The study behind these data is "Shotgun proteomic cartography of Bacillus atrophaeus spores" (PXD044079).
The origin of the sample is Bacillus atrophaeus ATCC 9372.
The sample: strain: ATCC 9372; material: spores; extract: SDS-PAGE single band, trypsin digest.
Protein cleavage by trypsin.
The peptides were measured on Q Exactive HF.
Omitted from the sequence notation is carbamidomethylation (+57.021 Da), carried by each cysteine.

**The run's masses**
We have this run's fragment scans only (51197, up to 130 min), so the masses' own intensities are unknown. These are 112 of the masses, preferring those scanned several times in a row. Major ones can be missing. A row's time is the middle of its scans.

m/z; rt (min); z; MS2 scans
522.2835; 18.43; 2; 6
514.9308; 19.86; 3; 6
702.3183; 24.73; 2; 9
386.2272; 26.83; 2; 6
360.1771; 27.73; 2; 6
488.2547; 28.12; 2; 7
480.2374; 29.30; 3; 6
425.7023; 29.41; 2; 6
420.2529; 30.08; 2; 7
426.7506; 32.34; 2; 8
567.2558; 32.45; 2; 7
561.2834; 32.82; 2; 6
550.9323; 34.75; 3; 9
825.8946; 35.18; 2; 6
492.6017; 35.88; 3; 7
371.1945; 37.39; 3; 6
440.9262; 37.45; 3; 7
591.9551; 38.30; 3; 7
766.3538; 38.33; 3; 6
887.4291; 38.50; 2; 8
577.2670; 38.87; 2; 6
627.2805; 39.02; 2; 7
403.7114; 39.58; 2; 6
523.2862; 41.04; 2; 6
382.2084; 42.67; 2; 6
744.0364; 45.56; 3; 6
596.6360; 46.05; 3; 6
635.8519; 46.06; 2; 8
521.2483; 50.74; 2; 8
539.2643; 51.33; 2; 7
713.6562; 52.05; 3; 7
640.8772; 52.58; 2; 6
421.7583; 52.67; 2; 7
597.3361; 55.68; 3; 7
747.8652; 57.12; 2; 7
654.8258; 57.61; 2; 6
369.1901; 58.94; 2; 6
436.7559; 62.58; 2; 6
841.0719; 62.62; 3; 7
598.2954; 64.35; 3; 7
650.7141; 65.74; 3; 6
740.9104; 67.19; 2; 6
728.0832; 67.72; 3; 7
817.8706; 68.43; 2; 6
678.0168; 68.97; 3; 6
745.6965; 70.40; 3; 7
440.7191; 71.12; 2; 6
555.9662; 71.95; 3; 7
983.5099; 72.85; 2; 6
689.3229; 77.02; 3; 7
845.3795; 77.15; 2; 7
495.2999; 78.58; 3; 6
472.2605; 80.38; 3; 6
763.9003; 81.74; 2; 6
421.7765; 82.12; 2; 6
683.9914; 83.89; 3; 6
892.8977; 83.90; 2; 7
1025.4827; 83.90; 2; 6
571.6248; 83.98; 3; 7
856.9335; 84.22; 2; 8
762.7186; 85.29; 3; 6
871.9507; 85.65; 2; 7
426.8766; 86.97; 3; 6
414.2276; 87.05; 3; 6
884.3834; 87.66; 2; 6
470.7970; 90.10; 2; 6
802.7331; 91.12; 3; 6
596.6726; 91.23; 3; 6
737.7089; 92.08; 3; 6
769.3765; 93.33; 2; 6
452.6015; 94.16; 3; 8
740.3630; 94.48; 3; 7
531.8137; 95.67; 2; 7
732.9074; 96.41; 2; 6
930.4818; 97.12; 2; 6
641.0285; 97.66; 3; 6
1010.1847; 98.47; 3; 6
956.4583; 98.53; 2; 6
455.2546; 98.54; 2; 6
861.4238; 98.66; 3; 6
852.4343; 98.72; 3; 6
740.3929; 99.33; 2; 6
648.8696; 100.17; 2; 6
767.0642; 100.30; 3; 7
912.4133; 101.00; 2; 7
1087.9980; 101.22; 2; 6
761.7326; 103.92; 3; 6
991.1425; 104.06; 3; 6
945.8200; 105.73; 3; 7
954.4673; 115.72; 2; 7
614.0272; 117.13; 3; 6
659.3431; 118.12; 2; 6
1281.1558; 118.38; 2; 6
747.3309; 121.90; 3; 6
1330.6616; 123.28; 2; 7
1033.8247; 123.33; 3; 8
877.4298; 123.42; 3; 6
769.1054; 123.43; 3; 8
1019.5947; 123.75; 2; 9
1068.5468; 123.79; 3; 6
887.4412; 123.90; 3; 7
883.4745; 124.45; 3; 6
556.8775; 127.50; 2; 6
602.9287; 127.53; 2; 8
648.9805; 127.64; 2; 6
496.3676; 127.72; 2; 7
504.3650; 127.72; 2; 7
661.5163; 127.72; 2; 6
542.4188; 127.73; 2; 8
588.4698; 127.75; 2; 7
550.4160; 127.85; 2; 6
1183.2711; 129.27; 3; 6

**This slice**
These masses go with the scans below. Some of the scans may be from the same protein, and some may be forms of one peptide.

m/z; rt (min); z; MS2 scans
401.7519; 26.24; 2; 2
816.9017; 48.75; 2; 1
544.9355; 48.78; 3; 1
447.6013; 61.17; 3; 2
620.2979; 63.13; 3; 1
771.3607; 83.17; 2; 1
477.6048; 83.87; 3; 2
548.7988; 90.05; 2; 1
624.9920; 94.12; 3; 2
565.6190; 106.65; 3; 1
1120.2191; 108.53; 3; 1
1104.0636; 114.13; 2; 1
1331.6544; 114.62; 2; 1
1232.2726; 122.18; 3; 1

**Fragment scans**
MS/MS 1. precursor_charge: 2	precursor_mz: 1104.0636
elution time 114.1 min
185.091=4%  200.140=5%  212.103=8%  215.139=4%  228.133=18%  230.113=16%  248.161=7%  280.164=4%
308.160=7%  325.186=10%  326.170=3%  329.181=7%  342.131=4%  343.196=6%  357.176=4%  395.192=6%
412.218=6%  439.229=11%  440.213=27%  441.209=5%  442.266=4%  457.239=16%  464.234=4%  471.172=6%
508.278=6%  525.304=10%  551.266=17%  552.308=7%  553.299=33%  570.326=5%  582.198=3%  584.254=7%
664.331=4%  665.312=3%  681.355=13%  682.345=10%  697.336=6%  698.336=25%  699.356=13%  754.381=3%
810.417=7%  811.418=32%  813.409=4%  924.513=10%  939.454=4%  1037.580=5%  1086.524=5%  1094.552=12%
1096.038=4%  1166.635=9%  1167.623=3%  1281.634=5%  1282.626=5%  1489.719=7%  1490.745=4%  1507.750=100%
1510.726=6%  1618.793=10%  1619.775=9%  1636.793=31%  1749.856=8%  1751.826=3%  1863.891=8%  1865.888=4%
Explained peaks: none made
Candidate: unassigned

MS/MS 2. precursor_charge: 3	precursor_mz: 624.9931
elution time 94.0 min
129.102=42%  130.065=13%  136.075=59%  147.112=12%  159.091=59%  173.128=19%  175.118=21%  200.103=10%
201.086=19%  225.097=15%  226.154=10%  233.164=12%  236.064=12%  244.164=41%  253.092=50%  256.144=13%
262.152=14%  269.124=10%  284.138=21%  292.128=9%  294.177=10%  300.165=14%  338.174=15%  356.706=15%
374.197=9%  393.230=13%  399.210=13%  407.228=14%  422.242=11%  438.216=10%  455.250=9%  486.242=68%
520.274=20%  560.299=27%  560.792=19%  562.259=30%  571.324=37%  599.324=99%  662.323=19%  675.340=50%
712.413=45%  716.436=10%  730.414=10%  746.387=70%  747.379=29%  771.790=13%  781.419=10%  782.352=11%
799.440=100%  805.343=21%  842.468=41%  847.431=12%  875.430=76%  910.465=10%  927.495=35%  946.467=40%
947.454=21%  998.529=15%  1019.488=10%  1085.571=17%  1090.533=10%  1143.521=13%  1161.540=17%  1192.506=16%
Explained peaks: y1 (175.118), y2 (262.152), y3 (399.210), y4 (486.242), y5 (599.324), y5²⁺ (300.165), y6 (712.413), y6²⁺ (356.706), y7 (799.440), y8 (927.495), y9 (998.529), b4 (562.259), b5 (675.340), b5²⁺ (338.174), b6 (746.387), b7 (875.430), b7²⁺ (438.216), b8 (946.467), b10 (1161.540), y7-H2O (781.419), y8-NH3 (910.465), y8-H2O²⁺ (455.250), b2-NH3 (269.124), b10-H2O (1143.521), a7 (847.431), int. AQ (200.103), int. AE (201.086), int. SH (225.097)
Candidate: REEFLAEAQSLLSHSR
Probability: 99%
Other contenders: none close
Protein: ABM domain-containing protein (BATR1942_20645, A0ABM5M4A9)

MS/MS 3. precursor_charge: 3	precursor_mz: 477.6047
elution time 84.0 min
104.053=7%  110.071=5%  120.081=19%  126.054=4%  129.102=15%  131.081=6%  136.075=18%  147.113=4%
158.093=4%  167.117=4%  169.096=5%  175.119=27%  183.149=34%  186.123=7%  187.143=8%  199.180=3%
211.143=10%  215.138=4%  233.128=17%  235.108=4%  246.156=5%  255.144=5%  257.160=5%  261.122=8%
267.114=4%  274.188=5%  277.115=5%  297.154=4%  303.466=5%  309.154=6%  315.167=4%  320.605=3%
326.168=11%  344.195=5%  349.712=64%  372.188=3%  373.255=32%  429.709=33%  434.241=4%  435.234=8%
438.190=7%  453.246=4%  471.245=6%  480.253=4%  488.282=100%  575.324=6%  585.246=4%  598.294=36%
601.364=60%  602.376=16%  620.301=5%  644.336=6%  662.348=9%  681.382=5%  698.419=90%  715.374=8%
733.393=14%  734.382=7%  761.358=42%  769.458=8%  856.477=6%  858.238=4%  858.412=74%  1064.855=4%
Explained peaks: y1 (175.119), y2 (274.188), y3 (373.255), y4 (488.282), y5 (601.364), y6 (698.419), y6²⁺ (349.712), y7 (769.458), y8 (856.477), b2 (186.123), b3 (315.167), b5 (575.324), b6 (662.348), b7 (733.393), y1-NH3 (158.093), y2-NH3 (257.160), y6-NH3 (681.382), b2-NH3 (169.096), b3-H2O (297.154), b6-H2O (644.336), b7-H2O (715.374), int. PL-CO (183.149), int. PL (211.143), int. PLD (326.168), imm(F) (120.081)
Candidate: GKEFLSAPLDVVR
Probability: 99%
Other contenders: none close
Protein: ABM domain-containing protein (BATR1942_20645, A0ABM5M4A9)

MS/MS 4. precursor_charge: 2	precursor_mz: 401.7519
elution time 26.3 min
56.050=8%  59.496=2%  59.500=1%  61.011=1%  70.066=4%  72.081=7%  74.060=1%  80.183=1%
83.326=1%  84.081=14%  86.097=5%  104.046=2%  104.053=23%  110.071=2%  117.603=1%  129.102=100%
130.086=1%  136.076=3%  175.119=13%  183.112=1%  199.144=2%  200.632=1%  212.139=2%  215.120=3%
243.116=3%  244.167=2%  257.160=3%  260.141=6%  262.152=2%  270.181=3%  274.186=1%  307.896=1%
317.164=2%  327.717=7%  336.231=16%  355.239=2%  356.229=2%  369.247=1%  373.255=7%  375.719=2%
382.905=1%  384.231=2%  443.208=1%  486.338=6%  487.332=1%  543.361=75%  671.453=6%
Explained peaks: y1 (175.119), y2 (274.186), y3 (373.255), y4 (486.338), y5 (543.361), y6 (671.453), y6²⁺ (336.231), b2 (260.141), b3 (317.164), y2-NH3 (257.160), y3-NH3 (356.229), y6-NH3²⁺ (327.717), b2-NH3 (243.116), int. VV (199.144), int. GIV (270.181), int. GIVV (369.247), imm(V) (72.081), imm(K-NH3) (84.081), imm(L/I) (86.097), imm(M) (104.053)
Candidate: MKGIVVR
Probability: 99%
Other contenders: none close
Protein: Quaternary amine transport ATP-binding protein (BATR1942_20135, A0ABM5M468)

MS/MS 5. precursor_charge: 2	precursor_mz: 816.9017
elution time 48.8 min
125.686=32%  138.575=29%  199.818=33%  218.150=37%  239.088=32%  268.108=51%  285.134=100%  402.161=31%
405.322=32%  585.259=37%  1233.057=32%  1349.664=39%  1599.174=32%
Explained peaks: y2 (218.150), b2 (285.134), b10²⁺ (585.259)
Candidate: FHNETAHFQGFVAK
Probability: 60%
Other contenders: none close
Protein: ABM domain-containing protein (BATR1942_20645, A0ABM5M4A9), if the peptide is right

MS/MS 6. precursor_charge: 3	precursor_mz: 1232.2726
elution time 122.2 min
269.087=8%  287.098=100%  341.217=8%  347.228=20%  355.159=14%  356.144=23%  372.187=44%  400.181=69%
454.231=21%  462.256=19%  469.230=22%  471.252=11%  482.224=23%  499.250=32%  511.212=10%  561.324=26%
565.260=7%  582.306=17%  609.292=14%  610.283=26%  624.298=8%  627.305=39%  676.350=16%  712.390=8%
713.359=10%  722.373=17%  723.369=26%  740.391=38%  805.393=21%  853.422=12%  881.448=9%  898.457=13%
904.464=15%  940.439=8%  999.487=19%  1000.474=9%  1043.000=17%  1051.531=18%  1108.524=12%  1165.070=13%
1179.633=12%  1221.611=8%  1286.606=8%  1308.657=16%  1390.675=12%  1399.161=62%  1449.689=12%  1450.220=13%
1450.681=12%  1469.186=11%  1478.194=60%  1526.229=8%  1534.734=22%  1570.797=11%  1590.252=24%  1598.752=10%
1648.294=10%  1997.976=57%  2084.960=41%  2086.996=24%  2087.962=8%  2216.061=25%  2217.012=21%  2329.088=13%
Explained peaks: y3 (347.228), y4 (462.256), y5 (561.324), y6 (676.350), y7 (805.393), y8 (904.464), y9 (1051.531), y10 (1179.633), y11 (1308.657), y13 (1570.797), y17 (1997.976), y17²⁺ (999.487), y18²⁺ (1043.000), y19 (2216.061), y19²⁺ (1108.524), y20 (2329.088), y20²⁺ (1165.070), y21²⁺ (1221.611), y24²⁺ (1399.161), y25²⁺ (1449.689), y26²⁺ (1478.194), y27²⁺ (1534.734), y28²⁺ (1598.752), y29²⁺ (1648.294), b3 (287.098), b4 (400.181), b5 (499.250), b6 (627.305), b7 (740.391), b9 (898.457), y24-NH3²⁺ (1390.675), y26-H2O²⁺ (1469.186), y27-NH3²⁺ (1526.229), y28-NH3²⁺ (1590.252), b3-H2O (269.087), b5-NH3 (482.224), b6-H2O (609.292), b6-NH3 (610.283), b7-H2O (722.373), b7-NH3 (723.369), b9-NH3 (881.448), a4 (372.187), a5 (471.252), int. IVQ (341.217), int. PEE (356.144), int. PEEI (469.230)
Candidate: DGNIVQIGTPEEILMSPSNEYVEKFVEDVDLSK
Probability: 99%
Other contenders: none close
Protein: Quaternary amine transport ATP-binding protein (BATR1942_20135, A0ABM5M468)

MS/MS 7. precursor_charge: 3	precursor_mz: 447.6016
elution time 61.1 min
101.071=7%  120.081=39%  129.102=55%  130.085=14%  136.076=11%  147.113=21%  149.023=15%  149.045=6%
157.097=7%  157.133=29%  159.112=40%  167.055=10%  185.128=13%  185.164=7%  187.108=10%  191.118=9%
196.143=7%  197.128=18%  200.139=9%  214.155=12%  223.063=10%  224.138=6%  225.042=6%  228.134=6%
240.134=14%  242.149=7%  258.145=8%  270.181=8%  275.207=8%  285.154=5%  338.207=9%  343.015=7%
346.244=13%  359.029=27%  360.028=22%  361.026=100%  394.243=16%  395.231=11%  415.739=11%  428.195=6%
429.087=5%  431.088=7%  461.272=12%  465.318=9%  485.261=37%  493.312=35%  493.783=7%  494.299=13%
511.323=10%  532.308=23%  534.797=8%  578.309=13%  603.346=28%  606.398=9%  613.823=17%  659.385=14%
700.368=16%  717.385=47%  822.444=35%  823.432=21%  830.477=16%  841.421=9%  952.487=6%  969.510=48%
Explained peaks: y1 (147.113), y2 (275.207), y3 (346.244), y4 (461.272), y5 (532.308), y6 (603.346), y7 (717.385), y8 (830.477), y8²⁺ (415.739), y10²⁺ (493.783), b2 (242.149), b5 (511.323), y1-H2O (129.102), y1-NH3 (130.085), y5-NH3²⁺ (258.145), y7-NH3 (700.368), b2-H2O (224.138), b3-NH3 (338.207), b4-H2O (394.243), b4-NH3 (395.231), b5-H2O (493.312), b5-NH3 (494.299), b6-H2O (606.398), a1 (101.071), a2 (214.155), int. LGV (270.181)
Candidate: QLLGVINAADAKK
Probability: 99%
Other contenders: none close
Protein: Quaternary amine transport ATP-binding protein (BATR1942_20135, A0ABM5M468)

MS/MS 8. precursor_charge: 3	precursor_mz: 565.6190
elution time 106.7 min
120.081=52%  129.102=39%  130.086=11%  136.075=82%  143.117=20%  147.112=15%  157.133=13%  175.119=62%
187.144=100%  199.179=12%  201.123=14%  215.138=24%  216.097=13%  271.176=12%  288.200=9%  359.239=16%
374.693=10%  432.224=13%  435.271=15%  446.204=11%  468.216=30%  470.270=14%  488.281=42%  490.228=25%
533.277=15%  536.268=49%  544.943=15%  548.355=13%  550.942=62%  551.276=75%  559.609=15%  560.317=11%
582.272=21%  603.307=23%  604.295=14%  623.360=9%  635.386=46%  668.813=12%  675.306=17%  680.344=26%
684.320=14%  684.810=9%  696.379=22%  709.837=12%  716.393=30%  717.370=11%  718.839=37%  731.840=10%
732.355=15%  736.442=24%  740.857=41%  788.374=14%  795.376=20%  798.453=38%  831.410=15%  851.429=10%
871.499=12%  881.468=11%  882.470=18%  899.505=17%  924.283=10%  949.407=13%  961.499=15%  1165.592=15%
Explained peaks: y1 (175.119), y2 (288.200), y3 (359.239), y4 (488.281), y5 (603.307), y6 (716.393), y11²⁺ (684.320), y12²⁺ (740.857), b2 (215.138), b8²⁺ (490.228), b11²⁺ (668.813), y2-NH3 (271.176), y4-H2O (470.270), y11-H2O²⁺ (675.306), a2 (187.144), precursor-H2O³⁺ (559.609), imm(F) (120.081)
Candidate: TIIFITHDLDEALR, carrying a calcium ion in place of two protons (+37.947 Da) at an undetermined site
Probability: 90%
Other contenders: none close
Protein: Quaternary amine transport ATP-binding protein (BATR1942_20135, A0ABM5M468)

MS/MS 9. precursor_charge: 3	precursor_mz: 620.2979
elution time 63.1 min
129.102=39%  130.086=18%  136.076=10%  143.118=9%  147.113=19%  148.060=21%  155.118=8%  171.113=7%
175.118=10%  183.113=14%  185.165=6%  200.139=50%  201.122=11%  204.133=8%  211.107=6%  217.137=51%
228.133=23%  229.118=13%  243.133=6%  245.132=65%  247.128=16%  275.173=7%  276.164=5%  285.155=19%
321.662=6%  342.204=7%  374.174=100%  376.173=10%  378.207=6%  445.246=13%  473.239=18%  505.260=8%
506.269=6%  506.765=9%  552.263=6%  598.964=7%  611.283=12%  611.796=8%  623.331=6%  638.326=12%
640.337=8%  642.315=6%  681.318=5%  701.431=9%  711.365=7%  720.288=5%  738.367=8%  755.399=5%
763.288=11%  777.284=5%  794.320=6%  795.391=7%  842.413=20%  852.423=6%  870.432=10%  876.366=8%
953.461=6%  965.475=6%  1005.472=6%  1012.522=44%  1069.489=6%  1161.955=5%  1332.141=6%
Explained peaks: y1 (147.113), y2 (204.133), y5 (505.260), y6 (642.315), y6²⁺ (321.662), y7 (755.399), y7²⁺ (378.207), y8 (870.432), b6 (763.288), b7 (876.366), y1-H2O (129.102), y1-NH3 (130.086), y7-NH3 (738.367), y8-H2O (852.423), precursor-CH4SO³⁺ (598.964)
Candidate: KDM[Oxidation]QDELLDLHDSVGK
Probability: 90%
Other contenders: none close
Protein: Quaternary amine transport ATP-binding protein (BATR1942_20135, A0ABM5M468)

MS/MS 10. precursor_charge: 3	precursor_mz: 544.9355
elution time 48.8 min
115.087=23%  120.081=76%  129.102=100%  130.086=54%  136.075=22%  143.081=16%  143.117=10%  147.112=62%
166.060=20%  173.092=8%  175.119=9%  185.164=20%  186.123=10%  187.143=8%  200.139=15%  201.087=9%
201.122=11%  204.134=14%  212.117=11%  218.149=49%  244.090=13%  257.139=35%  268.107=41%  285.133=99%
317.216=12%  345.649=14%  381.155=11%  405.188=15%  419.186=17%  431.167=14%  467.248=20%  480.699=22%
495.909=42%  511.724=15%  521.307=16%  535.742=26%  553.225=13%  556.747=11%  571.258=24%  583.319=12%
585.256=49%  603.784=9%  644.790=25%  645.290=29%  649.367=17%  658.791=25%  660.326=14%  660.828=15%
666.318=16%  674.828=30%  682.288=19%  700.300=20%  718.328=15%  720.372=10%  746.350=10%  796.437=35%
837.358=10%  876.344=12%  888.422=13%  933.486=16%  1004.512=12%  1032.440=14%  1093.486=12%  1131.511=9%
Explained peaks: y1 (147.112), y2 (218.149), y3 (317.216), y5 (521.307), y6 (649.367), y7 (796.437), y8 (933.486), y8²⁺ (467.248), y9 (1004.512), y12²⁺ (674.828), y13³⁺ (495.909), b2 (285.133), b6 (700.300), b7 (837.358), b7²⁺ (419.186), b9²⁺ (556.747), b10²⁺ (585.256), b11²⁺ (658.791), y1-H2O (129.102), y1-NH3 (130.086), y2-H2O (200.139), y2-NH3 (201.122), y12-NH3²⁺ (666.318), b6-H2O (682.288), a2 (257.139), int. TA (173.092), int. NE (244.090), imm(F) (120.081)
Candidate: FHNETAHFQGFVAK
Probability: 99%
Other contenders: none close
Protein: ABM domain-containing protein (BATR1942_20645, A0ABM5M4A9)

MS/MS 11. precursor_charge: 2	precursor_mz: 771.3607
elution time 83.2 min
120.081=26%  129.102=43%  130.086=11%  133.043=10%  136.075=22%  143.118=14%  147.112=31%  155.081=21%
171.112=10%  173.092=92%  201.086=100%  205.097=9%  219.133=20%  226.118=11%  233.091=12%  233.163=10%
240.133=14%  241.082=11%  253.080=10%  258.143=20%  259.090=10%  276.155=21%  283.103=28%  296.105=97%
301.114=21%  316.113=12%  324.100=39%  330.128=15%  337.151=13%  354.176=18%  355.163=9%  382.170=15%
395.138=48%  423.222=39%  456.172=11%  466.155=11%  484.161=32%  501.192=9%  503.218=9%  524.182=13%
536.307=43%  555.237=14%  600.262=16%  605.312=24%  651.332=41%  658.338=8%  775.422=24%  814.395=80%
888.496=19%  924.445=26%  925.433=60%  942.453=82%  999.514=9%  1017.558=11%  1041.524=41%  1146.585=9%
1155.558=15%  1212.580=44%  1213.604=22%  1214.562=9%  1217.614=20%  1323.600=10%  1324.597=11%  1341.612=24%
Explained peaks: y1 (147.112), y2 (276.155), y3 (423.222), y4 (536.307), y5 (651.332), y6 (814.395), y7 (942.453), y8 (1041.524), y9 (1155.558), y10 (1212.580), y11 (1341.612), b2 (201.086), b3 (330.128), b5 (501.192), b6 (600.262), y1-H2O (129.102), y1-NH3 (130.086), y2-H2O (258.143), y7-H2O (924.445), y7-NH3 (925.433), y11-H2O (1323.600), y11-NH3 (1324.597), b5-NH3 (484.161), a2 (173.092), int. EE-H2O (241.082), int. EE (259.090), int. EGN-H2O (283.103), int. EGN (301.114), int. EEG (316.113), imm(F) (120.081), imm(Y) (136.075)
Candidate: AEEGNVQYDLFEK
Probability: 99%
Other contenders: none close
Protein: ABM domain-containing protein (BATR1942_20645, A0ABM5M4A9)
Likely also present: CYAEELGLKEETV/2 at m/z 770.86, with y2 (219.133), b2 (324.100), b3 (395.138), b4 (524.182), y5 (605.312), y8 (888.496), y10 (1146.585), y11 (1217.614)

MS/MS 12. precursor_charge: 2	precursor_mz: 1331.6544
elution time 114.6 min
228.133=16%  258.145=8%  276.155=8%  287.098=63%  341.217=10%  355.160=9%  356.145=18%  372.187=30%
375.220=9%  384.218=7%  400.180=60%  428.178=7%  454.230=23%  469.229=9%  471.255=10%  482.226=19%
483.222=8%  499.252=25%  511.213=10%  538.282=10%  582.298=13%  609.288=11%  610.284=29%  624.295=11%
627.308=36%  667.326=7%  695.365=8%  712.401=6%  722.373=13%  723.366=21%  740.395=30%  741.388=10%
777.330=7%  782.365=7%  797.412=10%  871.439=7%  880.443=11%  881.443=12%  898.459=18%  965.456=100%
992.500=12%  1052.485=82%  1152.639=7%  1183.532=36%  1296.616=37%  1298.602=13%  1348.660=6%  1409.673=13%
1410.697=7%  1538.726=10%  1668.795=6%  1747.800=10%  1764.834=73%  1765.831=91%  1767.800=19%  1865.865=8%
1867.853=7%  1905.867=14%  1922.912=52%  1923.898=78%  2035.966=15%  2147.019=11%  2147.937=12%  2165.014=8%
Against scan 6, the neutral mass is about 1032.50 Da lighter. Shared peaks include scan 6's b3, b4, b5, b6, b7 and b9. Moved by the same mass: scan 6's y11 to 276.155 (y2 here), y13 to 538.282 (y4 here), y17 to 965.456 (y8 here).
Explained peaks: y2 (276.155), y3 (375.220), y4 (538.282), y5 (667.326), y8 (965.456), y9 (1052.485), y10 (1183.532), y11 (1296.616), y12 (1409.673), y13 (1538.726), y15 (1764.834), y16 (1865.865), y17 (1922.912), y18 (2035.966), b3 (287.098), b4 (400.180), b5 (499.252), b6 (627.308), b7 (740.395), b8 (797.412), b9 (898.459), y2-H2O (258.145), y15-NH3 (1747.800), y17-NH3 (1905.867), y19-NH3 (2147.019), b5-NH3 (482.226), b6-H2O (609.288), b6-NH3 (610.284), b7-H2O (722.373), b7-NH3 (723.366), b9-H2O (880.443), b9-NH3 (881.443), b13-H2O (1348.660), a4 (372.187), a5 (471.255), a7 (712.401), int. NI (228.133), int. IVQ (341.217), int. PEE (356.145), int. PSNE (428.178), int. PEEI (469.229), y15 isotope (1765.831)
Candidate: DGNIVQIGTPEEILMSPSNEYVEK
Probability: 99%
Other contenders: none close
Protein: Quaternary amine transport ATP-binding protein (BATR1942_20135, A0ABM5M468)

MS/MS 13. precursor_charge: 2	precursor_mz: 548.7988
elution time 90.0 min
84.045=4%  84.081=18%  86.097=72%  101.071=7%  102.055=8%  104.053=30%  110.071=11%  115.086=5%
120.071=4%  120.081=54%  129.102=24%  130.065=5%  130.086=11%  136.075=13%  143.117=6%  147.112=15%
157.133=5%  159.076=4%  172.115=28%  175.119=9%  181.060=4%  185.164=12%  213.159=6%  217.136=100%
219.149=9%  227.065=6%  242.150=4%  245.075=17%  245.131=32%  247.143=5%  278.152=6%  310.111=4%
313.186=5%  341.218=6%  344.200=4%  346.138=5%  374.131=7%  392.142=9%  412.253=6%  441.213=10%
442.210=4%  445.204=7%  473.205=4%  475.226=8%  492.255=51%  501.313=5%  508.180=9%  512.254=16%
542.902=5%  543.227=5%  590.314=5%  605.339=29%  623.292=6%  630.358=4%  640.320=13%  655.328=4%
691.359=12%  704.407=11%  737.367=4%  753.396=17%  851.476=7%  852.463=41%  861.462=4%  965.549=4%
Explained peaks: y1 (147.112), y2 (278.152), y3 (441.213), y4 (512.254), y5 (640.320), y6 (753.396), y7 (852.463), y8 (965.549), b2 (245.131), b3 (344.200), y1-H2O (129.102), y1-NH3 (130.086), y5-NH3 (623.292), a2 (217.136), int. IV-CO (185.164), int. IV (213.159), int. LQ (242.150), int. LQA (313.186), int. VLQ (341.218), int. VLQA (412.253), imm(Q-NH3) (84.045), imm(K-NH3) (84.081), imm(L/I) (86.097), imm(Q) (101.071), imm(M) (104.053), imm(Y) (136.075)
Candidate: MIVLQAYMK
Probability: 99%
Other contenders: none close
Protein: ABM domain-containing protein (BATR1942_20645, A0ABM5M4A9)
Likely also present: EDFVLPGYR/2 at m/z 548.28, with y1 (175.119), b2 (245.075), b3 (392.142), y4 (492.255), y5 (605.339), y6 (704.407), y7 (851.476)

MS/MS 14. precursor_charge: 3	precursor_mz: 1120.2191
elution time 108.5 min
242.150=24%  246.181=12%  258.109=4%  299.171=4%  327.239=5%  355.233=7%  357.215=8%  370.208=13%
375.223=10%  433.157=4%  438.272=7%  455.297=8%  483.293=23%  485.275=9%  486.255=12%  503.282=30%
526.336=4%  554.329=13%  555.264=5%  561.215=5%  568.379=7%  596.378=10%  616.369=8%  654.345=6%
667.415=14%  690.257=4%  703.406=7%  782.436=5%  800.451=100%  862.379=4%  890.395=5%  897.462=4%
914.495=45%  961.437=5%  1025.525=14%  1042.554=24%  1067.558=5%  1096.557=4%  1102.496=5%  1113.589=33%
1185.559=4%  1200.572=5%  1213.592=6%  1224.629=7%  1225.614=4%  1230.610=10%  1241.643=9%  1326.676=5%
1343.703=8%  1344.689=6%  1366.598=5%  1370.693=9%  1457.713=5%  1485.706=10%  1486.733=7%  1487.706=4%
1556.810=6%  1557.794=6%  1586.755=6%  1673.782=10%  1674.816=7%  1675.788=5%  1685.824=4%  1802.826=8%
Explained peaks: y2 (246.181), y3 (375.223), y4 (503.282), y5 (616.369), y6 (703.406), y7 (800.451), y8 (914.495), y9 (1042.554), y10 (1113.589), y11 (1241.643), y12 (1370.693), y13 (1485.706), y14 (1586.755), y15 (1673.782), y16 (1802.826), b3 (242.150), b4 (355.233), b6 (483.293), b7 (596.378), b8 (667.415), b12 (1067.558), b13 (1230.610), b14 (1343.703), b15 (1457.713), b16 (1556.810), b17 (1685.824), y3-H2O (357.215), y4-H2O (485.275), y4-NH3 (486.255), y7-H2O (782.436), y8-NH3 (897.462), y9-NH3 (1025.525), y10-NH3 (1096.557), y11-NH3 (1224.629), b13-NH3 (1213.592), b14-NH3 (1326.676), a4 (327.239), a6 (455.297), a7 (568.379), int. EQ (258.109), int. ESTD (433.157), int. PSIQEV (654.345)
Candidate: GALIGALAGNNDYINVESTDEQAQNPSIQEVK
Probability: 99%
Other contenders: none close
Protein: Quaternary amine transport ATP-binding protein (BATR1942_20135, A0ABM5M468)

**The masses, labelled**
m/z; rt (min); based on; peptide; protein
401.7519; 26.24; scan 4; MKGIVVR; Quaternary amine transport ATP-binding protein (A0ABM5M468)
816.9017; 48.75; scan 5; FHNETAHFQGFVAK (uncertain); ABM domain-containing protein (A0ABM5M4A9), if the peptide is right
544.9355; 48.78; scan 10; FHNETAHFQGFVAK; ABM domain-containing protein (A0ABM5M4A9)
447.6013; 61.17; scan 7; QLLGVINAADAKK; Quaternary amine transport ATP-binding protein (A0ABM5M468)
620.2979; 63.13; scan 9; KDM[Oxidation]QDELLDLHDSVGK; Quaternary amine transport ATP-binding protein (A0ABM5M468)
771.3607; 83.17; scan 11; AEEGNVQYDLFEK; ABM domain-containing protein (A0ABM5M4A9)
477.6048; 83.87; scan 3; GKEFLSAPLDVVR; ABM domain-containing protein (A0ABM5M4A9)
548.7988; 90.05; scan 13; MIVLQAYMK; ABM domain-containing protein (A0ABM5M4A9)
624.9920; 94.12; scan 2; REEFLAEAQSLLSHSR; ABM domain-containing protein (A0ABM5M4A9)
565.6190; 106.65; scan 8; TIIFITHDLDEALR with a calcium ion in place of two protons (+37.947 Da); the site is not settled; Quaternary amine transport ATP-binding protein (A0ABM5M468)
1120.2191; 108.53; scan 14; GALIGALAGNNDYINVESTDEQAQNPSIQEVK; Quaternary amine transport ATP-binding protein (A0ABM5M468)
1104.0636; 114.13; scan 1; unknown; -
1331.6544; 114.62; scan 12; DGNIVQIGTPEEILMSPSNEYVEK; Quaternary amine transport ATP-binding protein (A0ABM5M468)
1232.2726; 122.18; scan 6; DGNIVQIGTPEEILMSPSNEYVEKFVEDVDLSK; Quaternary amine transport ATP-binding protein (A0ABM5M468)

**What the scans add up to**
- Scans 2, 3, 10, 11 and 13: 5 peptides of ABM domain-containing protein (BATR1942_20645, A0ABM5M4A9). These scans cover residues 1-9, 15-43 and 64-90 of its 95 residues. Scan 5 may belong here too.
- Scans 4, 6, 7, 8, 9, 12 and 14: 7 peptides of Quaternary amine transport ATP-binding protein (BATR1942_20135, A0ABM5M468). These scans cover residues 206-235, 245-277, 320-332 and 380-418 of its 418 residues.